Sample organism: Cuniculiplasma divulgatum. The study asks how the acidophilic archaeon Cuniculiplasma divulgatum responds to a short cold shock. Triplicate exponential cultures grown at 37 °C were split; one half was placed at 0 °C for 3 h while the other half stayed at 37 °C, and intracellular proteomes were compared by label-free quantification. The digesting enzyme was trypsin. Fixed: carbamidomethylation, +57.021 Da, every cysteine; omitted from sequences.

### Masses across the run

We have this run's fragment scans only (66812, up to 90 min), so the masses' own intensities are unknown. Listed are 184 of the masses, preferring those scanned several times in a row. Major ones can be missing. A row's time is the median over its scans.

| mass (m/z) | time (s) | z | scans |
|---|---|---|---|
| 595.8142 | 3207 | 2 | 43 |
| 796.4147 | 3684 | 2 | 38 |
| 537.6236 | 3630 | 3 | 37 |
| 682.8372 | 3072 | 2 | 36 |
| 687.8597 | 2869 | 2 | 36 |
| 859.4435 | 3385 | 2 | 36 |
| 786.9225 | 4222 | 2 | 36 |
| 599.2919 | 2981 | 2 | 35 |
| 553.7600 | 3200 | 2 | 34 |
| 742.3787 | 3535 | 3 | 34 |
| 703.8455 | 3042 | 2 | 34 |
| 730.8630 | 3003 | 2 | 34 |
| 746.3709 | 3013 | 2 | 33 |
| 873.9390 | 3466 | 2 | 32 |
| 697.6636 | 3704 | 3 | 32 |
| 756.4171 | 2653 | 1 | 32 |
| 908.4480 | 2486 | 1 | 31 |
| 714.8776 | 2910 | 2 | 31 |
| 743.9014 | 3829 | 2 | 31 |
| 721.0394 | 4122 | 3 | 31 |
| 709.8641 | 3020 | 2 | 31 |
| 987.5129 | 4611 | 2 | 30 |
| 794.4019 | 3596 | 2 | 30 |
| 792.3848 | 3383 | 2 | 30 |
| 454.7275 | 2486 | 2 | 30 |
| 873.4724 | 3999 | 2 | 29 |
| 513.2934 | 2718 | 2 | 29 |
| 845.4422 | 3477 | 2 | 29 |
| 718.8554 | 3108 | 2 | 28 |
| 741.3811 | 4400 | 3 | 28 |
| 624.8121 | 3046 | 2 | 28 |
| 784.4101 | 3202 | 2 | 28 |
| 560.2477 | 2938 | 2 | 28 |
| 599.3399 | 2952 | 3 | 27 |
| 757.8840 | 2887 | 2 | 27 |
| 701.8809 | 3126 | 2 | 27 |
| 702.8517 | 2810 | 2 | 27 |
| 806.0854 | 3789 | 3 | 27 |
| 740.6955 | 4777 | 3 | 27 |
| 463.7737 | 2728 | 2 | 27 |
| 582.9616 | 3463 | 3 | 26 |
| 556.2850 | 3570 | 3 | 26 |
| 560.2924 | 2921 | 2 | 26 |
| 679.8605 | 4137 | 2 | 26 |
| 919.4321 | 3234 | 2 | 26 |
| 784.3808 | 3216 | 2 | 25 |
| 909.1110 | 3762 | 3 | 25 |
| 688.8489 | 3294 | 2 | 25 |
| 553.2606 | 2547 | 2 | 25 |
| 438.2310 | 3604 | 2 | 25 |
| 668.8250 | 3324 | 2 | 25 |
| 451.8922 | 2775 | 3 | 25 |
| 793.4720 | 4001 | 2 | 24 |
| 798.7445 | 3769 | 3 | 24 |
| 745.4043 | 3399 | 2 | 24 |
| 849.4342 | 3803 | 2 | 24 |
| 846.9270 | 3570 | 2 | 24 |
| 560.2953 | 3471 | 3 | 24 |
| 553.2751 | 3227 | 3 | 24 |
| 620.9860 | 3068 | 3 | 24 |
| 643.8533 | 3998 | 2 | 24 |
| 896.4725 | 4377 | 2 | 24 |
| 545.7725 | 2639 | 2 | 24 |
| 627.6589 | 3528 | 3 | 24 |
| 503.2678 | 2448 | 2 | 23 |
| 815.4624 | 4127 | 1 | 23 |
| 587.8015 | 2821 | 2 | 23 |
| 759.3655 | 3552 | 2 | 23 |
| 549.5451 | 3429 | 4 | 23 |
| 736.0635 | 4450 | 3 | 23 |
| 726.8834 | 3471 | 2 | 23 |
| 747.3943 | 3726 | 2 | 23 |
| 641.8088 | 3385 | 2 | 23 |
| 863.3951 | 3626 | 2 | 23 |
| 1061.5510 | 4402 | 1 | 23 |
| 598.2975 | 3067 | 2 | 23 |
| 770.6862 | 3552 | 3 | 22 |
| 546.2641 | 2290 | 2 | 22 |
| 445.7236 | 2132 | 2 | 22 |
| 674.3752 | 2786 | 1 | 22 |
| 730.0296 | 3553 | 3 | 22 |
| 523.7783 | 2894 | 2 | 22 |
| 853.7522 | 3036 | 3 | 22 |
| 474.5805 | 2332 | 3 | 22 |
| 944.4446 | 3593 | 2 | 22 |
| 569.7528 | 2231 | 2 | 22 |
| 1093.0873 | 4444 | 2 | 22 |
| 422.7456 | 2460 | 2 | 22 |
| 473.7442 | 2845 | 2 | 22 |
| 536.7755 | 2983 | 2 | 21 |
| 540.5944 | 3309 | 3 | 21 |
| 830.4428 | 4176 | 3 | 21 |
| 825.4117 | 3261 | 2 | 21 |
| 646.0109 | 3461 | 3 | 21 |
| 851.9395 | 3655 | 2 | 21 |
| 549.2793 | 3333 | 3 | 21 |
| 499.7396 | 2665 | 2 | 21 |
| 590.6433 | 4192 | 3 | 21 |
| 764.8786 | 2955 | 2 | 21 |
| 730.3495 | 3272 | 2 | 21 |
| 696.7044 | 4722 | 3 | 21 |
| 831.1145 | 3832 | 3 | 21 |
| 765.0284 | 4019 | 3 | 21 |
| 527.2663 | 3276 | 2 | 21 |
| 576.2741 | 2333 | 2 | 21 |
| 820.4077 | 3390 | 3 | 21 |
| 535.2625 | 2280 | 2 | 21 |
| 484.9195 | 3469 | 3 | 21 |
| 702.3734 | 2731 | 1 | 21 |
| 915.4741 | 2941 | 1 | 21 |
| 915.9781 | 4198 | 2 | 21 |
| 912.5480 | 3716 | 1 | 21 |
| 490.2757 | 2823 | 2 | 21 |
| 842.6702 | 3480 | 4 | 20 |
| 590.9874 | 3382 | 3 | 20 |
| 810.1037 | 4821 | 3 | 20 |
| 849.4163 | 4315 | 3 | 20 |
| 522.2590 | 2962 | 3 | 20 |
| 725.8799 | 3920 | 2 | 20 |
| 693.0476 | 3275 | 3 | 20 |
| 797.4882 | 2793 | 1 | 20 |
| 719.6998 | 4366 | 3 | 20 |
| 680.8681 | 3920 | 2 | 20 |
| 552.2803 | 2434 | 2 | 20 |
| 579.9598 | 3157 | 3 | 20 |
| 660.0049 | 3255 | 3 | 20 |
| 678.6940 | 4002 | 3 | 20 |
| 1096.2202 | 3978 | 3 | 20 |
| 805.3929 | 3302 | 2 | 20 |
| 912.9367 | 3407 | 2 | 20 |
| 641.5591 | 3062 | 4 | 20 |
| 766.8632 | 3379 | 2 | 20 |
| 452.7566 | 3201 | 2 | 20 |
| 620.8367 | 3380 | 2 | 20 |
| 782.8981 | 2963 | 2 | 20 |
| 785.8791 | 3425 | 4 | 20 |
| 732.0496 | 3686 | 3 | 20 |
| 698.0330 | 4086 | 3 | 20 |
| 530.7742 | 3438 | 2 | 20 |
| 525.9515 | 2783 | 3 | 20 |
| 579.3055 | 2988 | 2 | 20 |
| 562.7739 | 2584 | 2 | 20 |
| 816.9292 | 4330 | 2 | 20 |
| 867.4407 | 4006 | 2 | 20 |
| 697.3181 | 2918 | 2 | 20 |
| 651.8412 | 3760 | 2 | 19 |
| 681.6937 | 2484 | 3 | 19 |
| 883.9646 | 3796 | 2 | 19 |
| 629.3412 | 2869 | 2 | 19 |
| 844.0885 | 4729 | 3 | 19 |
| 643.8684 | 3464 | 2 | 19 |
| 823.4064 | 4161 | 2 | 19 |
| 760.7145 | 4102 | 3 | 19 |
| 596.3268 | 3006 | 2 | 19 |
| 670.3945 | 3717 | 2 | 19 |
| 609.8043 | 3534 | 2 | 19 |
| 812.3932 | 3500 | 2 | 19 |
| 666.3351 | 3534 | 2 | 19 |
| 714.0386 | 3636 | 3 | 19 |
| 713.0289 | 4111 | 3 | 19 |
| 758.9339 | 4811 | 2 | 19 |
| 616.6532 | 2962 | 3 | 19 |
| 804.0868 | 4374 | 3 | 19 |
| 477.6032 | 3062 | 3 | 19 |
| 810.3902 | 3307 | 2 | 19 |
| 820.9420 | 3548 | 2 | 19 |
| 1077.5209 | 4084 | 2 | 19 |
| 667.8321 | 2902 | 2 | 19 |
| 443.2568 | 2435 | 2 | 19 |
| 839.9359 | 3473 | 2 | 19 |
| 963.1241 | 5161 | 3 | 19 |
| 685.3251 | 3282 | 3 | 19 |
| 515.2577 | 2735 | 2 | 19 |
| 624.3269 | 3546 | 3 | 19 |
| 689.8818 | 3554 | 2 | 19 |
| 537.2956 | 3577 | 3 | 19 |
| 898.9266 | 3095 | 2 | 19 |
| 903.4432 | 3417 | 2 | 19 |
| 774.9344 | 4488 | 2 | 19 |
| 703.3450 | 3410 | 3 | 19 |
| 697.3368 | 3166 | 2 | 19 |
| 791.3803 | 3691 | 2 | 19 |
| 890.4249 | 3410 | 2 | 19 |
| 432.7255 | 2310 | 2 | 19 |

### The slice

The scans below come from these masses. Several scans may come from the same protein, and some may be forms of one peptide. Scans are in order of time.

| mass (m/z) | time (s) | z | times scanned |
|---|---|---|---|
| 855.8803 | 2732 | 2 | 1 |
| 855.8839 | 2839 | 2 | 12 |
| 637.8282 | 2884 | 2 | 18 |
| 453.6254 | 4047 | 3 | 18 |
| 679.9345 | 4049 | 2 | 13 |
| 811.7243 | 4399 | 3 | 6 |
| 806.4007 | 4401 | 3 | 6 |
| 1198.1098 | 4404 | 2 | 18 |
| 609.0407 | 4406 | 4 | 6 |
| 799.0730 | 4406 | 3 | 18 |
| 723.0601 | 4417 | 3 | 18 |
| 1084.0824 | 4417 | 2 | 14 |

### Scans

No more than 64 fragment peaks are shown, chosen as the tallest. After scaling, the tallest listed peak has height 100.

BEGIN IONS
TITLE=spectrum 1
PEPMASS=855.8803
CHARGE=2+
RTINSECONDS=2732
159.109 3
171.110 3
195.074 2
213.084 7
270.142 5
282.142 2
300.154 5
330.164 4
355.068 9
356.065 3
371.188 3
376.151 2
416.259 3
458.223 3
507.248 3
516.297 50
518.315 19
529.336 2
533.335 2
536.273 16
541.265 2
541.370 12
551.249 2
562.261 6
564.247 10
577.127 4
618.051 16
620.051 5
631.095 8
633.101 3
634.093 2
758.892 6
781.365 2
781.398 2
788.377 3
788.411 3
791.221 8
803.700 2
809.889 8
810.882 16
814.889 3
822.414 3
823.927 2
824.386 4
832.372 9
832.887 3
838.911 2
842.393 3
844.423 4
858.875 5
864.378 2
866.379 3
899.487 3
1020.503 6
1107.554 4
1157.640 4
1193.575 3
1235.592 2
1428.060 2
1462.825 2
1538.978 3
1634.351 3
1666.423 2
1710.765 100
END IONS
Sequences that fit:
  DSEGSQSFADDGVIQR (prob. 0.90)
Annotation: y3+ = 416.26, y9+ = 1020.50, y10+ = 1107.55, y11+ = 1235.59, precursor+ = 1710.77

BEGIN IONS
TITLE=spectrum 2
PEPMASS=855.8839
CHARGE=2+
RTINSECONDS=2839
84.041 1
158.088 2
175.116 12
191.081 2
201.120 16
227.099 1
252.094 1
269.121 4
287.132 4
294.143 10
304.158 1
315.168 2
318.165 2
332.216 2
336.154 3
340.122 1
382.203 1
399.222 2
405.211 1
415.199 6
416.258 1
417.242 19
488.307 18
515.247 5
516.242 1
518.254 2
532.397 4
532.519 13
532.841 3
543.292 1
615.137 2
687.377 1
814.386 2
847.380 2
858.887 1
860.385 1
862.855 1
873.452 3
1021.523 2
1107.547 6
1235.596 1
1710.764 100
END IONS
The same precursor as scan 1, but 2 min later. Shared peaks include that scan's y3+, y10+ and y11+.
Sequences that fit:
  DSEGSQSFADDGVIQR (prob. 0.90)
Annotation: y1+ = 175.12, y3+ = 416.26, y6+ = 687.38, precursor-NH3++ = 847.38, y8+ = 873.45, y10+ = 1107.55, y11+ = 1235.60

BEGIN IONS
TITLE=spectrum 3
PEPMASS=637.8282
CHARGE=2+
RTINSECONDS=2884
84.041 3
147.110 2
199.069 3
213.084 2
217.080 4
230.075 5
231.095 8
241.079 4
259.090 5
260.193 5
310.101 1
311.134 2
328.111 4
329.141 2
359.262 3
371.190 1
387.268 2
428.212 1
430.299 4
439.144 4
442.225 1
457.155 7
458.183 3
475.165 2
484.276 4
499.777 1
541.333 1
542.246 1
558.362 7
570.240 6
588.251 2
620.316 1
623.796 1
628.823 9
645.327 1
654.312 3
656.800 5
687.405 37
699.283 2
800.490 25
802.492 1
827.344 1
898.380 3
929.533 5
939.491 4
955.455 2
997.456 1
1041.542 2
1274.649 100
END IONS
Sequences that fit:
  EESEIEQAVIK (prob. 0.99)
Annotation: y1+ = 147.11, int(ES-H2O) = 199.07, int(ES) = 217.08, a2+ = 231.10, b2-H2O+ = 241.08, b2+ = 259.09, y2+ = 260.19, int(EQA-H2O) = 311.13, b3-H2O+ = 328.11, int(EQA) = 329.14, y3+ = 359.26, int(IEQ) = 371.19, int(EQAV) = 428.21, y4+ = 430.30, int(IEQA) = 442.23, b4-H2O+ = 457.16, b4+ = 475.17, y9-H2O++ = 499.78, y5-NH3+ = 541.33, y5+ = 558.36, b5-H2O+ = 570.24, b5+ = 588.25, precursor-H2O++ = 628.82, y6+ = 687.41, b6-H2O+ = 699.28, y7+ = 800.49, b7-H2O+ = 827.34, b8-H2O+ = 898.38, y8+ = 929.53, b9-H2O+ = 997.46, precursor+ = 1274.65

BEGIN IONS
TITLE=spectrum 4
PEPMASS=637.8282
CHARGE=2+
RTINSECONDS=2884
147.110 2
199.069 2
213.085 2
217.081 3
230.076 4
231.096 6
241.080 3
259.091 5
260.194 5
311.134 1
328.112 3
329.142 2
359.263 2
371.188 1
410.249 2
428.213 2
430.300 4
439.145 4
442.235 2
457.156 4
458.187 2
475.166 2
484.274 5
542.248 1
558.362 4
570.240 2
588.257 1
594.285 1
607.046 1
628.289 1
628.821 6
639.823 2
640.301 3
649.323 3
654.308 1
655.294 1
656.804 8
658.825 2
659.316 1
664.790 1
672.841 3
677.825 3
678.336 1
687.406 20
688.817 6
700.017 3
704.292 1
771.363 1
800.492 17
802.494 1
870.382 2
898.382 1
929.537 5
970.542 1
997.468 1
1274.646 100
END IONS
The same precursor as scan 3 and at about the same time. Shared peaks include scan 3's y1+, y2+, y3+, y4+, y5+, y6+, y7+ and y8+.
Sequences that fit:
  EESEIEQAVIK (prob. 0.99)
Annotation: y1+ = 147.11, a2+ = 231.10, b2-H2O+ = 241.08, b2+ = 259.09, y2+ = 260.19, int(EQA-H2O) = 311.13, b3-H2O+ = 328.11, int(EQA) = 329.14, y3+ = 359.26, int(EQAV) = 428.21, y4+ = 430.30, b4-H2O+ = 457.16, b4+ = 475.17, y5+ = 558.36, b5-H2O+ = 570.24, b5+ = 588.26, precursor-H2O++ = 628.82, y6+ = 687.41, y7+ = 800.49, b8-H2O+ = 898.38, y8+ = 929.54, precursor+ = 1274.65

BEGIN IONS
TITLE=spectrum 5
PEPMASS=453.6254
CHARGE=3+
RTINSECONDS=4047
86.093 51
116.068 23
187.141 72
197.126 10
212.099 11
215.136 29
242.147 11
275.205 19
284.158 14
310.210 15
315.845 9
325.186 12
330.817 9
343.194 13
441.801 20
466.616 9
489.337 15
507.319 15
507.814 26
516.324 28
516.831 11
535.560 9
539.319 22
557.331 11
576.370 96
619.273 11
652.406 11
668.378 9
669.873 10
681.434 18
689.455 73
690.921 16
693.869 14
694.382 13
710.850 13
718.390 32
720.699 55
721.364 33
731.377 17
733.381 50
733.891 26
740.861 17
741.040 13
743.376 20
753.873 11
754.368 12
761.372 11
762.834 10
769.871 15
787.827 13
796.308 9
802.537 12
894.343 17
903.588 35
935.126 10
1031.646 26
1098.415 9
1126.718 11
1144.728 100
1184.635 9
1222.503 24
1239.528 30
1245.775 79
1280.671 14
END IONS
Sequences that fit:
  LTIQTIISTLKK (prob. 0.99)
Annotation: a2+ = 187.14, b2-H2O+ = 197.13, b2+ = 215.14, y2+ = 275.21, b3-H2O+ = 310.21, int(TIQ-H2O) = 325.19, int(TIQ) = 343.19, y4+ = 489.34, y9-H2O++ = 507.32, y9-NH3++ = 507.81, y9++ = 516.32, b5-H2O+ = 539.32, b5+ = 557.33, y5+ = 576.37, b6-H2O+ = 652.41, y6+ = 689.46, y7+ = 802.54, y8+ = 903.59, y9+ = 1031.65, y10-H2O+ = 1126.72, y10+ = 1144.73, y11+ = 1245.78

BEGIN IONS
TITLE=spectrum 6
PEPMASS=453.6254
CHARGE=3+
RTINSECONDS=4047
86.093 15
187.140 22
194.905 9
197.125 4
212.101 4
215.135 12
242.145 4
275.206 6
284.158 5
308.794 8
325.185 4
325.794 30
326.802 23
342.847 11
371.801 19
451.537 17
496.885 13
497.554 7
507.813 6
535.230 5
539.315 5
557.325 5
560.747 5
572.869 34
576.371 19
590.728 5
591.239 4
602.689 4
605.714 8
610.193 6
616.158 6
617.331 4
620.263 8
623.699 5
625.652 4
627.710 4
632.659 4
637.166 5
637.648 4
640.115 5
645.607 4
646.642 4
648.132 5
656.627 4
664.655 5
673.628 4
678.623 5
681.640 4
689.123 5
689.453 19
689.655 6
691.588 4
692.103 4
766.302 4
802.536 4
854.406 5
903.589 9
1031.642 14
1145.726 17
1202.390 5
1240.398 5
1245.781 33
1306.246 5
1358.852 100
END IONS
The same precursor as scan 5 and at about the same time. Shared peaks include that scan's b5+, y2+, y5+, y6+, y7+, y8+, y9+ and y11+.
Sequences that fit:
  LTIQTIISTLKK (prob. 0.99)
Annotation: b2-H2O+ = 197.13, b2+ = 215.14, y2+ = 275.21, y9-NH3++ = 507.81, b5-H2O+ = 539.32, b5+ = 557.33, y10++ = 572.87, y5+ = 576.37, y6+ = 689.45, y7+ = 802.54, y8+ = 903.59, y9+ = 1031.64, y11+ = 1245.78, precursor+ = 1358.85

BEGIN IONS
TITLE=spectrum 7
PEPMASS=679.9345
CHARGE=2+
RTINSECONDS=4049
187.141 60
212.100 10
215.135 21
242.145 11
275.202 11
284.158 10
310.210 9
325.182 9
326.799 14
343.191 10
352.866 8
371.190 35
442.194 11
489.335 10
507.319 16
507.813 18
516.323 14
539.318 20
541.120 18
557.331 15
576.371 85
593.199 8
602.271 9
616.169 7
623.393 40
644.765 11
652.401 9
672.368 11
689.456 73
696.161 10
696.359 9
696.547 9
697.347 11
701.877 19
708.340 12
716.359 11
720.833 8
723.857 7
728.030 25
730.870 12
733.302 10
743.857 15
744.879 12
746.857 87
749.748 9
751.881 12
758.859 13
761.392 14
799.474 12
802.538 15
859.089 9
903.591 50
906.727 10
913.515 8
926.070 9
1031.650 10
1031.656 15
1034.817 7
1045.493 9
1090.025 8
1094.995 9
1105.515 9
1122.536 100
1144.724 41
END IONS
Same neutral mass as scan 5, in a different charge state and at about the same time. Recurring here: that scan's y4+, y5+, y6+, y7+, y8+, y9+, y9++ and y10+.
Sequences that fit:
  LTIQTIISTLKK (prob. 0.99)
Annotation: a2+ = 187.14, b2+ = 215.14, y2+ = 275.20, b3-H2O+ = 310.21, y4+ = 489.34, y9-H2O++ = 507.32, y9-NH3++ = 507.81, y9++ = 516.32, b5-H2O+ = 539.32, b5+ = 557.33, y5+ = 576.37, y11++ = 623.39, b6-H2O+ = 652.40, y6+ = 689.46, y7+ = 802.54, y8+ = 903.59, y9+ = 1031.65, y10+ = 1144.72

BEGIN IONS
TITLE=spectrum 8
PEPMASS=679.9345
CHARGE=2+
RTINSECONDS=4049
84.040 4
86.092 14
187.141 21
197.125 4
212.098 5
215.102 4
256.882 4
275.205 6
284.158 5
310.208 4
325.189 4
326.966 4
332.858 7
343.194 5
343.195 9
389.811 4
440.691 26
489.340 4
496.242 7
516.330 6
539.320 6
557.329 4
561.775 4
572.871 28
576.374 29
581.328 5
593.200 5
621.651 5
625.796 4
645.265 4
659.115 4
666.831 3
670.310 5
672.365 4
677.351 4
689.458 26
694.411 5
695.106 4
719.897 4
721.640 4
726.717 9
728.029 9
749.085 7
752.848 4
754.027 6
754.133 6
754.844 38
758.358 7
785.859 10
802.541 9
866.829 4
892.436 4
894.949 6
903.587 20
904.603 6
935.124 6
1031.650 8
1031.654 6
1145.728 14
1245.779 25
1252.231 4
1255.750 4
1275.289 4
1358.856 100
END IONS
Same precursor as scan 7 and at about the same time. Shared peaks include scan 7's y2+, y4+, y5+, y6+, y7+, y8+, y9+ and y9++.
Sequences that fit:
  LTIQTIISTLKK (prob. 0.99)
Annotation: a2+ = 187.14, y2+ = 275.21, b3-H2O+ = 310.21, int(TIQ-H2O) = 325.19, int(TIQ) = 343.20, y4+ = 489.34, y9++ = 516.33, b5-H2O+ = 539.32, b5+ = 557.33, y10++ = 572.87, y5+ = 576.37, y6+ = 689.46, y7+ = 802.54, y8+ = 903.59, y9+ = 1031.65, y11+ = 1245.78, precursor+ = 1358.86

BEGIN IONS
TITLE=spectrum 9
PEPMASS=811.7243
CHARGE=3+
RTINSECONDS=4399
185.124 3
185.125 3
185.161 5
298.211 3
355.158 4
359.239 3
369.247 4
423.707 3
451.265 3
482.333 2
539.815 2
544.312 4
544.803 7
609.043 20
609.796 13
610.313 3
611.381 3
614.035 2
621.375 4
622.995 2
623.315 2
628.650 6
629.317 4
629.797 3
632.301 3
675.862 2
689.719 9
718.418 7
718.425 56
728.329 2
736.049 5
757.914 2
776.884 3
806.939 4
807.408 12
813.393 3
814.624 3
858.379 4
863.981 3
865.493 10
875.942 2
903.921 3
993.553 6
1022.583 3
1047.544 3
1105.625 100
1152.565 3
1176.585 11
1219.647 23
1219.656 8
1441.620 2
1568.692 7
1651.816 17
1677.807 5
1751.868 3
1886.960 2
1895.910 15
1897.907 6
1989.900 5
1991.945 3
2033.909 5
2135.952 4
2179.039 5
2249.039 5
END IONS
Sequences that fit:
  IALALEGSEYEPEQFPGLIYR and a calcium ion in place of two protons (+37.947 Da), position not fixed by the fragments (prob. 0.90)
Annotation: b2+ = 185.13, b3+ = 298.21, b4+ = 369.25, y3+ = 451.27, b5+ = 482.33, int(PGLIY) = 544.31, b6+ = 611.38, y5+ = 621.38, y6+ = 718.43, y7+ = 865.49, y8+ = 993.55, b10+ = 1047.54, y10+ = 1219.65, b14+ = 1568.69, y18+ = 2135.95, y19+ = 2249.04

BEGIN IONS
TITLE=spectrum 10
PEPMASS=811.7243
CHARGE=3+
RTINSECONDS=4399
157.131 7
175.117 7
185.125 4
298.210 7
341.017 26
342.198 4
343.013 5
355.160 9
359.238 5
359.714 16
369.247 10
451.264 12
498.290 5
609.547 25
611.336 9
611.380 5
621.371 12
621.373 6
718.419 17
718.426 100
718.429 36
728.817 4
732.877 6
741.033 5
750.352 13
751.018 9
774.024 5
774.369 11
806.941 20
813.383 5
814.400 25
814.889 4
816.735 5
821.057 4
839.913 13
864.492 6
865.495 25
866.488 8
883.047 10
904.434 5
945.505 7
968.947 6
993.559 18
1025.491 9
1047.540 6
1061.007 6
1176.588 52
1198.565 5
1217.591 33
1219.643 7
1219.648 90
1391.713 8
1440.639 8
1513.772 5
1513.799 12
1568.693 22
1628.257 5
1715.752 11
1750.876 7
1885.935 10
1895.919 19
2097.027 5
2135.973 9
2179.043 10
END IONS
Same precursor as scan 9 and at about the same time. The peaks in common include that scan's b14+, y3+, y5+, y6+, y7+, y8+, y10+ and y18+.
Sequences that fit:
  IALALEGSEYEPEQFPGLIYR with a calcium ion in place of two protons (+37.947 Da); the site is not settled (prob. 0.90)
Annotation: a2+ = 157.13, y1+ = 175.12, b2+ = 185.13, b3+ = 298.21, int(PEQ) = 355.16, y6++ = 359.71, b4+ = 369.25, y3+ = 451.26, b6+ = 611.38, y5+ = 621.37, y6+ = 718.43, y19+++ = 750.35, y7+ = 865.50, y8+ = 993.56, b10+ = 1047.54, y10+ = 1219.65, b13+ = 1440.64, b14+ = 1568.69, b15+ = 1715.75, y18+ = 2135.97

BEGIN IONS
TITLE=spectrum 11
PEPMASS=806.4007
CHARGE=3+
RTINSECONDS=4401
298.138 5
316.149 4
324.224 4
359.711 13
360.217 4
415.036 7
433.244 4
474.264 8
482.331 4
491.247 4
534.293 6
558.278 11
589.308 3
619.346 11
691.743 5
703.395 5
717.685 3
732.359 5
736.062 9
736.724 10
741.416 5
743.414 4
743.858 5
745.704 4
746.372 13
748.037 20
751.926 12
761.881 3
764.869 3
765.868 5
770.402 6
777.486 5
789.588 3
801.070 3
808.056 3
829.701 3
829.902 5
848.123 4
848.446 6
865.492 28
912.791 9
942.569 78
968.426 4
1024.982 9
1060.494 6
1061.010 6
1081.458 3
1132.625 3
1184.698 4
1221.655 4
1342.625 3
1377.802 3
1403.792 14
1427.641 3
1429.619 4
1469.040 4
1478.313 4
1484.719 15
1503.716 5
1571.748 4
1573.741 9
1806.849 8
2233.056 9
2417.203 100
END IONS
Sequences that fit:
  IALALEGSEYEPEQFPGLIYR with a sodium ion in place of a proton (+21.982 Da); the site is not settled (prob. 0.40)
  something else (prob. 0.60)
Annotation: y6++ = 359.71, y7++ = 433.24, b5+ = 482.33, y7-NH3+ = 848.45, y7+ = 865.49, y16++ = 968.43, y17++ = 1024.98, y18++ = 1060.49, y15+ = 1806.85, y19+ = 2233.06

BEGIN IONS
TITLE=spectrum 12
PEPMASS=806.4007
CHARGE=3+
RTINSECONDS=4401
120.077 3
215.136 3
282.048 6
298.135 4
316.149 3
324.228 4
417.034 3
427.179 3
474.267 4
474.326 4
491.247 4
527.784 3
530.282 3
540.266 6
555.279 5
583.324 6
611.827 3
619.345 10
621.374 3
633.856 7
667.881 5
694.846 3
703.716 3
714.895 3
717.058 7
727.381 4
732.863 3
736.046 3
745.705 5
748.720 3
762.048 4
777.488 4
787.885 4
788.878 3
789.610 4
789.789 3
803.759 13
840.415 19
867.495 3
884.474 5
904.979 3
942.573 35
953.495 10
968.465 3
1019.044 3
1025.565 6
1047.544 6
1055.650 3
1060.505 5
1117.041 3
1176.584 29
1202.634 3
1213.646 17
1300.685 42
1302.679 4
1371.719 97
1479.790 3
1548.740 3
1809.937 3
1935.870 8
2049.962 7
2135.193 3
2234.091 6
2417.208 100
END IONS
Sequences that fit:
  IALALEGSEYEPEQFPGLIYR, carrying a sodium ion in place of a proton (+21.982 Da) at an undetermined site (prob. 0.30)
  something else (prob. 0.70)
Annotation: y5+ = 621.37, b9+ = 884.47, b10+ = 1047.54, y18++ = 1060.51, y19++ = 1117.04, b11+ = 1176.58, y16+ = 1935.87, precursor+ = 2417.21

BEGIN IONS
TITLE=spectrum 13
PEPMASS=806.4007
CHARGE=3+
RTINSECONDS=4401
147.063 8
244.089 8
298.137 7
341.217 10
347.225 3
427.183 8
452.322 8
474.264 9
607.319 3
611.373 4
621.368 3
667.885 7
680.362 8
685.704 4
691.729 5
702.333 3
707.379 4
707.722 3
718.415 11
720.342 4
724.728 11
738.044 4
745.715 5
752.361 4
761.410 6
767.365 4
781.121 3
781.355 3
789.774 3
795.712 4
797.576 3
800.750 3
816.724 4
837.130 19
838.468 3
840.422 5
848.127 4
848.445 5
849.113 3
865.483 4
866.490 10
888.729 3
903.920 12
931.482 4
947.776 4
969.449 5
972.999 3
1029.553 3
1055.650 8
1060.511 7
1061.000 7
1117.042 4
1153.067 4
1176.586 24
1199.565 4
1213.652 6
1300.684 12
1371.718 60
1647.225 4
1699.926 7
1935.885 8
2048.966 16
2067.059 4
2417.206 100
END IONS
Compared with scan 9, the neutral mass is about 15.97 Da lighter. Shared peaks include scan 9's b6+, y5+, y6+ and y7+.
Sequences that fit:
  IALALEGSEYEPEQFPGLIYR + a sodium ion in place of a proton (+21.982 Da) (site open) (prob. 0.90)
Annotation: b6+ = 611.37, y5+ = 621.37, y6+ = 718.42, y12++ = 767.37, y7+ = 865.48, y15++ = 903.92, y18++ = 1060.51, y19++ = 1117.04, b11+ = 1176.59, y16+ = 1935.89, y17+ = 2048.97, precursor+ = 2417.21

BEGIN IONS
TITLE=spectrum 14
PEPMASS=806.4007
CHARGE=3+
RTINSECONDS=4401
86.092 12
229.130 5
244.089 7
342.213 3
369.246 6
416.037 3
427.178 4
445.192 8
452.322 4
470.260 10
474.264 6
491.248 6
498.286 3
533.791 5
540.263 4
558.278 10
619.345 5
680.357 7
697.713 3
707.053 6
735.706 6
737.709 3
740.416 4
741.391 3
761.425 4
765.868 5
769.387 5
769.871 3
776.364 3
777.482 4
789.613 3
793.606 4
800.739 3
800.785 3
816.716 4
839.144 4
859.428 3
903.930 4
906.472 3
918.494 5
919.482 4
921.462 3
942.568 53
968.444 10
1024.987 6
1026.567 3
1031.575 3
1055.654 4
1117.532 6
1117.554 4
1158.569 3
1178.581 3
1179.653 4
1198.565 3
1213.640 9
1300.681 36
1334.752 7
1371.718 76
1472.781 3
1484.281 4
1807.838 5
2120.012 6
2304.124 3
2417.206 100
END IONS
Sequences that fit:
  IALALEGSEYEPEQFPGLIYR with a sodium ion in place of a proton (+21.982 Da) (unlocalised) (prob. 0.25)
  something else (prob. 0.75)
Annotation: b4+ = 369.25, precursor-NH3+++ = 800.74, y15++ = 903.93, b9+ = 906.47, y16++ = 968.44, y17++ = 1024.99, b11+ = 1198.57, y18+ = 2120.01, y20+ = 2304.12, precursor+ = 2417.21

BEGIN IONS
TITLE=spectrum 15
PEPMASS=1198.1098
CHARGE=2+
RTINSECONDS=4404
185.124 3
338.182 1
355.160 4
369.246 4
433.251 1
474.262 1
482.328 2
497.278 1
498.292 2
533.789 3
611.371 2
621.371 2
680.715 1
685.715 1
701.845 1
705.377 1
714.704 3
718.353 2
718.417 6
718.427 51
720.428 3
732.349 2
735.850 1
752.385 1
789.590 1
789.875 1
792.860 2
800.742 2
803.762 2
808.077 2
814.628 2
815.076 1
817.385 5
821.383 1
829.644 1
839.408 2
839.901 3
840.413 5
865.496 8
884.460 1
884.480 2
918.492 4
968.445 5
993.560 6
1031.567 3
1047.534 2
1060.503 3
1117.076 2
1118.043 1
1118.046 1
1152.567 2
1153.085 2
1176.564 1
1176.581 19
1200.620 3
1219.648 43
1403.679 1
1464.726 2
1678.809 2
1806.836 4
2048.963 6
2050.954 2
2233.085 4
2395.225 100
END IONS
Against scan 13, the neutral mass is about 21.98 Da lighter. The peaks in common include that scan's b6+, b11+, y5+, y6+ and y7+.
Sequences that fit:
  IALALEGSEYEPEQFPGLIYR (prob. 0.99)
Annotation: y2+ = 338.18, int(PEQ) = 355.16, b4+ = 369.25, b5+ = 482.33, b6+ = 611.37, y5+ = 621.37, y6+ = 718.43, y7+ = 865.50, b9+ = 884.48, y8+ = 993.56, b10+ = 1047.53, b11+ = 1176.58, y10+ = 1219.65, precursor+ = 2395.23

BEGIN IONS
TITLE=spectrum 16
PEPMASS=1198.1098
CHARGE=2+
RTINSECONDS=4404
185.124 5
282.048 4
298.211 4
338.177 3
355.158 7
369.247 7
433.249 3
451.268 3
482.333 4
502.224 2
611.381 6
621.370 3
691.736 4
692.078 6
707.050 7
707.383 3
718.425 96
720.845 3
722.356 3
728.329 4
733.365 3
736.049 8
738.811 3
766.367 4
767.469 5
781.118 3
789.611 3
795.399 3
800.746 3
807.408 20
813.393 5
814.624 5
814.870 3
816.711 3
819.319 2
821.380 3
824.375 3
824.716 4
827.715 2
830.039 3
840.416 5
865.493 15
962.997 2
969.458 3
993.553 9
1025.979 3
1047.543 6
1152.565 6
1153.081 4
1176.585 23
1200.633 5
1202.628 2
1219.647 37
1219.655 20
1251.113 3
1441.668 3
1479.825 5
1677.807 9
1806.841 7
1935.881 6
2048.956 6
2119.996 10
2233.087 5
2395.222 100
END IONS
The same precursor as scan 15 and at about the same time. Shared peaks include that scan's b10+, b11+, y2+, y5+, y6+, y7+, y8+ and y10+.
Sequences that fit:
  IALALEGSEYEPEQFPGLIYR (prob. 0.99)
Annotation: b3+ = 298.21, y2+ = 338.18, b4+ = 369.25, y3+ = 451.27, b5+ = 482.33, b6+ = 611.38, y5+ = 621.37, y6+ = 718.43, y7+ = 865.49, y8+ = 993.55, b10+ = 1047.54, b11+ = 1176.59, y10-NH3+ = 1202.63, y10+ = 1219.65, b15+ = 1677.81, precursor+ = 2395.22

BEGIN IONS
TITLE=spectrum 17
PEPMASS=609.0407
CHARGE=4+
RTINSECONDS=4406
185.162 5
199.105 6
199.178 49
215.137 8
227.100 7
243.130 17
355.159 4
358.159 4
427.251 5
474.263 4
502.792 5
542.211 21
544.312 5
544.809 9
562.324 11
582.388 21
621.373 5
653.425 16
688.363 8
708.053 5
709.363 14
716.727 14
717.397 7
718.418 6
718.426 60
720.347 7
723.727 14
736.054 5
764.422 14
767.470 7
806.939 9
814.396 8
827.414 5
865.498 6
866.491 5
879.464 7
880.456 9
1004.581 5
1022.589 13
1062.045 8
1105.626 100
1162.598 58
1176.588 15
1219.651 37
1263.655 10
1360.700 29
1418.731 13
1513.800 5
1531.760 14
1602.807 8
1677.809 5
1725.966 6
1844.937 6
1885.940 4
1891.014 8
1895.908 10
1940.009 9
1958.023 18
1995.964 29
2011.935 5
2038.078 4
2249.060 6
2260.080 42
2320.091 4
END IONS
Sequences that fit:
  IALALEGSEYEPEQFPGLIYR, carrying a calcium ion in place of two protons (+37.947 Da) at an undetermined site (prob. 0.40)
  something else (prob. 0.60)
Annotation: y5+ = 621.37, y6+ = 718.43, y7+ = 865.50, b11+ = 1176.59, y19+ = 2249.06, y20+ = 2320.09

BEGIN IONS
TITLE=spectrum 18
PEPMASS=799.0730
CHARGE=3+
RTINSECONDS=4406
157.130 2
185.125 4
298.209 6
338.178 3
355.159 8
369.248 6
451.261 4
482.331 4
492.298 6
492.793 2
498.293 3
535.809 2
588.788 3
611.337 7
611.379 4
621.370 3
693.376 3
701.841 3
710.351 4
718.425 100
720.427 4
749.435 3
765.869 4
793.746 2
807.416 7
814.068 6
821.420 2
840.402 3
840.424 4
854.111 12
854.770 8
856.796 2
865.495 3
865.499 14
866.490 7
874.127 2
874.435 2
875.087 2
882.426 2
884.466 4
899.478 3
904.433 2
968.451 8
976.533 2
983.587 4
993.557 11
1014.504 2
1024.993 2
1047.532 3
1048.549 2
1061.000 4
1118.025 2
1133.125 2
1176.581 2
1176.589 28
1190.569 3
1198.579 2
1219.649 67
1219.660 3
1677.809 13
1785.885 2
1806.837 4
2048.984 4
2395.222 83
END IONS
Same neutral mass as scan 15, at another charge and at about the same time. Recurring here: that scan's b10+, b11+, y2+, y5+, y6+, y7+, y8+ and y10+.
Sequences that fit:
  IALALEGSEYEPEQFPGLIYR (prob. 0.99)
Annotation: b2+ = 185.13, b3+ = 298.21, y2+ = 338.18, int(PEQ) = 355.16, b4+ = 369.25, y3+ = 451.26, b5+ = 482.33, b6+ = 611.38, y5+ = 621.37, y6+ = 718.43, y7+ = 865.50, b9+ = 884.47, y8-NH3+ = 976.53, y8+ = 993.56, b10+ = 1047.53, b11+ = 1176.58, y10+ = 1219.65, b15+ = 1677.81, precursor+ = 2395.22

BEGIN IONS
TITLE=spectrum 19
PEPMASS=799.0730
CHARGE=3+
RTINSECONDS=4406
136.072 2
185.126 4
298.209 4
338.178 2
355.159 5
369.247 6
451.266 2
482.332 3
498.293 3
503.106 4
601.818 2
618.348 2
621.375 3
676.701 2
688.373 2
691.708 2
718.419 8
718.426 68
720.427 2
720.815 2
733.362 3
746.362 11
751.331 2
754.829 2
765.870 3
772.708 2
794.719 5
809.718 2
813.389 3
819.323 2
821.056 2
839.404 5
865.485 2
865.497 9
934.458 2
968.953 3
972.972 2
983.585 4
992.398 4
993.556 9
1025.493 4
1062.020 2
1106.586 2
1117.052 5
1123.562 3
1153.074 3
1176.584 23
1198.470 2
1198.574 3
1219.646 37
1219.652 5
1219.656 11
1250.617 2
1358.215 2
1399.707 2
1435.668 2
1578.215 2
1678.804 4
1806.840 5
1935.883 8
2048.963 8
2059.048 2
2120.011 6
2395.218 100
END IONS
Same precursor as scan 18 and at about the same time. The peaks in common include that scan's b11+, y2+, y3+, y5+, y6+, y7+, y8+ and y10+.
Sequences that fit:
  IALALEGSEYEPEQFPGLIYR (prob. 0.99)
Annotation: b2+ = 185.13, b3+ = 298.21, y2+ = 338.18, int(PEQ) = 355.16, b4+ = 369.25, y3+ = 451.27, b5+ = 482.33, y10-NH3++ = 601.82, y5+ = 621.38, y6+ = 718.43, y7+ = 865.50, y8+ = 993.56, b11+ = 1176.58, y10+ = 1219.65, precursor+ = 2395.22

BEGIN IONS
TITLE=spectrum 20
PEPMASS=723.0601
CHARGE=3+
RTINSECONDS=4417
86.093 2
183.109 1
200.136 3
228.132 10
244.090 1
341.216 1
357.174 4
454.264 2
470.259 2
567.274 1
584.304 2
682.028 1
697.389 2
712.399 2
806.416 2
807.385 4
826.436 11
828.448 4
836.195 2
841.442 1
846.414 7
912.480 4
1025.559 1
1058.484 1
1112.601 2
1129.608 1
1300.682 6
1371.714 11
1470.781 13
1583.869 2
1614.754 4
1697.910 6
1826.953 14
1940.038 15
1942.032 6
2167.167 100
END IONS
Sequences that fit:
  INIENIVASTSLAEHLDLSK (prob. 0.99)
Annotation: b2+ = 228.13, b3+ = 341.22, b4+ = 470.26, b5-NH3+ = 567.27, b5+ = 584.30, b6+ = 697.39, y6+ = 712.40, y7+ = 841.44, y8+ = 912.48, y9+ = 1025.56, y10+ = 1112.60, y12+ = 1300.68, y13+ = 1371.71, y14+ = 1470.78, y15+ = 1583.87, y16+ = 1697.91, y17+ = 1826.95, y18+ = 1940.04, precursor+ = 2167.17

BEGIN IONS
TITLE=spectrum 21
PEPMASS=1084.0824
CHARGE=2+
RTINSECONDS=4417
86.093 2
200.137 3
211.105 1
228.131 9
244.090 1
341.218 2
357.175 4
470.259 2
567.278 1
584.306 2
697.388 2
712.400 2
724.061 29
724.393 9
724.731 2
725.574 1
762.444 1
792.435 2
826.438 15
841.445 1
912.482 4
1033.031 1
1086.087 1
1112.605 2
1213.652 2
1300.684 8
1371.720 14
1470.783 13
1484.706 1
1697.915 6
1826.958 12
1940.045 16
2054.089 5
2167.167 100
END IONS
Same neutral mass as scan 20, in a different charge state and at about the same time. Shared peaks include scan 20's y8+, y10+, y12+, y13+, y14+, y16+, y17+ and y18+.
Sequences that fit:
  INIENIVASTSLAEHLDLSK (prob. 0.99)
Annotation: a2+ = 200.14, b2-NH3+ = 211.11, b2+ = 228.13, b3+ = 341.22, int(NIE) = 357.18, b4+ = 470.26, b5-NH3+ = 567.28, b5+ = 584.31, b6+ = 697.39, y6+ = 712.40, y15++ = 792.44, y7+ = 841.45, y8+ = 912.48, y10+ = 1112.61, y11+ = 1213.65, y12+ = 1300.68, y13+ = 1371.72, y14+ = 1470.78, y16+ = 1697.92, y17+ = 1826.96, y18+ = 1940.05, y19+ = 2054.09, precursor+ = 2167.17

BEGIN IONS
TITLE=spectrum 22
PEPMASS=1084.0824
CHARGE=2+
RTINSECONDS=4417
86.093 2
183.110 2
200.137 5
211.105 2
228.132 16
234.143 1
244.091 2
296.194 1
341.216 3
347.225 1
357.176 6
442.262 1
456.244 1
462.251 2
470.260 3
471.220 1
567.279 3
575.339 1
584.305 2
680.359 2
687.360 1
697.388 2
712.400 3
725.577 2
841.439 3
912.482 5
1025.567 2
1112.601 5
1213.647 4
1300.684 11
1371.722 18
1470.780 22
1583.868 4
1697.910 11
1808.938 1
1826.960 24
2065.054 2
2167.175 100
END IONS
The same precursor as scan 21 and at about the same time. Recurring here: that scan's y8+, y10+, y11+, y12+, y13+, y14+, y16+ and y17+.
Sequences that fit:
  INIENIVASTSLAEHLDLSK (prob. 0.99)
Annotation: a2+ = 200.14, b2-NH3+ = 211.11, b2+ = 228.13, y2+ = 234.14, b3+ = 341.22, y3+ = 347.23, int(NIE) = 357.18, int(ENIV) = 456.24, y4+ = 462.25, b4+ = 470.26, int(NIEN) = 471.22, b5-NH3+ = 567.28, y5+ = 575.34, b5+ = 584.31, b6-NH3+ = 680.36, b6+ = 697.39, y6+ = 712.40, y7+ = 841.44, y8+ = 912.48, y9+ = 1025.57, y10+ = 1112.60, y11+ = 1213.65, y12+ = 1300.68, y13+ = 1371.72, y14+ = 1470.78, y15+ = 1583.87, y16+ = 1697.91, y17-H2O+ = 1808.94, y17+ = 1826.96, precursor+ = 2167.18

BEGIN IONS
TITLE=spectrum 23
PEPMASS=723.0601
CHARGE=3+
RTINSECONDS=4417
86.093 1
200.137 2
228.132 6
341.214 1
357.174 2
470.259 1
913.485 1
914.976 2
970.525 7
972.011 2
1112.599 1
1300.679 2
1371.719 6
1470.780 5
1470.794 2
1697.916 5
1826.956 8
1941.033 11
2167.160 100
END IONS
Same precursor as scan 20 and at about the same time. The peaks in common include that scan's b3+, b4+, y10+, y12+, y13+, y14+, y16+ and y17+.
Sequences that fit:
  INIENIVASTSLAEHLDLSK (prob. 0.90)
Annotation: a2+ = 200.14, b2+ = 228.13, b3+ = 341.21, b4+ = 470.26, y18++ = 970.53, y10+ = 1112.60, y12+ = 1300.68, y13+ = 1371.72, y14+ = 1470.78, y16+ = 1697.92, y17+ = 1826.96, precursor+ = 2167.16

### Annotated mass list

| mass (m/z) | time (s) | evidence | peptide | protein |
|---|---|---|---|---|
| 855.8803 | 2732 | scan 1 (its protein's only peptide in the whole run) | DSEGSQSFADDGVIQR | Delta-aminolevulinic acid dehydratase (A0A1N5T1P8) (rests on one peptide) |
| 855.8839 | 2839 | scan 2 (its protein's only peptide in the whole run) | DSEGSQSFADDGVIQR | Delta-aminolevulinic acid dehydratase (A0A1N5T1P8) (rests on one peptide) |
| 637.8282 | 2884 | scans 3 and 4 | EESEIEQAVIK | tbp |
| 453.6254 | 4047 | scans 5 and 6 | LTIQTIISTLKK | tbp |
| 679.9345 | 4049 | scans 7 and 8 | LTIQTIISTLKK | tbp |
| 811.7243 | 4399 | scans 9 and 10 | IALALEGSEYEPEQFPGLIYR and a calcium ion in place of two protons (+37.947 Da), position not fixed by the fragments | tbp |
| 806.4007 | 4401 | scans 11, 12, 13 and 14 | IALALEGSEYEPEQFPGLIYR + a sodium ion in place of a proton (+21.982 Da) (site open) | tbp |
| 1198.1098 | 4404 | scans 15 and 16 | IALALEGSEYEPEQFPGLIYR | tbp |
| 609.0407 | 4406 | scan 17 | IALALEGSEYEPEQFPGLIYR with a calcium ion in place of two protons (+37.947 Da); the site is not settled (only a guess) | tbp, if the peptide is right |
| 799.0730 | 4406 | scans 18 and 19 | IALALEGSEYEPEQFPGLIYR | tbp |
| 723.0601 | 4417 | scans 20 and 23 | INIENIVASTSLAEHLDLSK | tbp |
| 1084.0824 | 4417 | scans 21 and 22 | INIENIVASTSLAEHLDLSK | tbp |

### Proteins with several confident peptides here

- Scans 3, 4, 5, 6, 7, 8, 9, 10, 13, 15, 16, 18, 19, 20, 21, 22 and 23: 4 peptides of TATA-box-binding protein (tbp, A0A1N5TCU6). These scans cover residues 7-47, 76-87 and 163-173 of its 184 residues. Scans 11, 12, 14 and 17 may belong here too.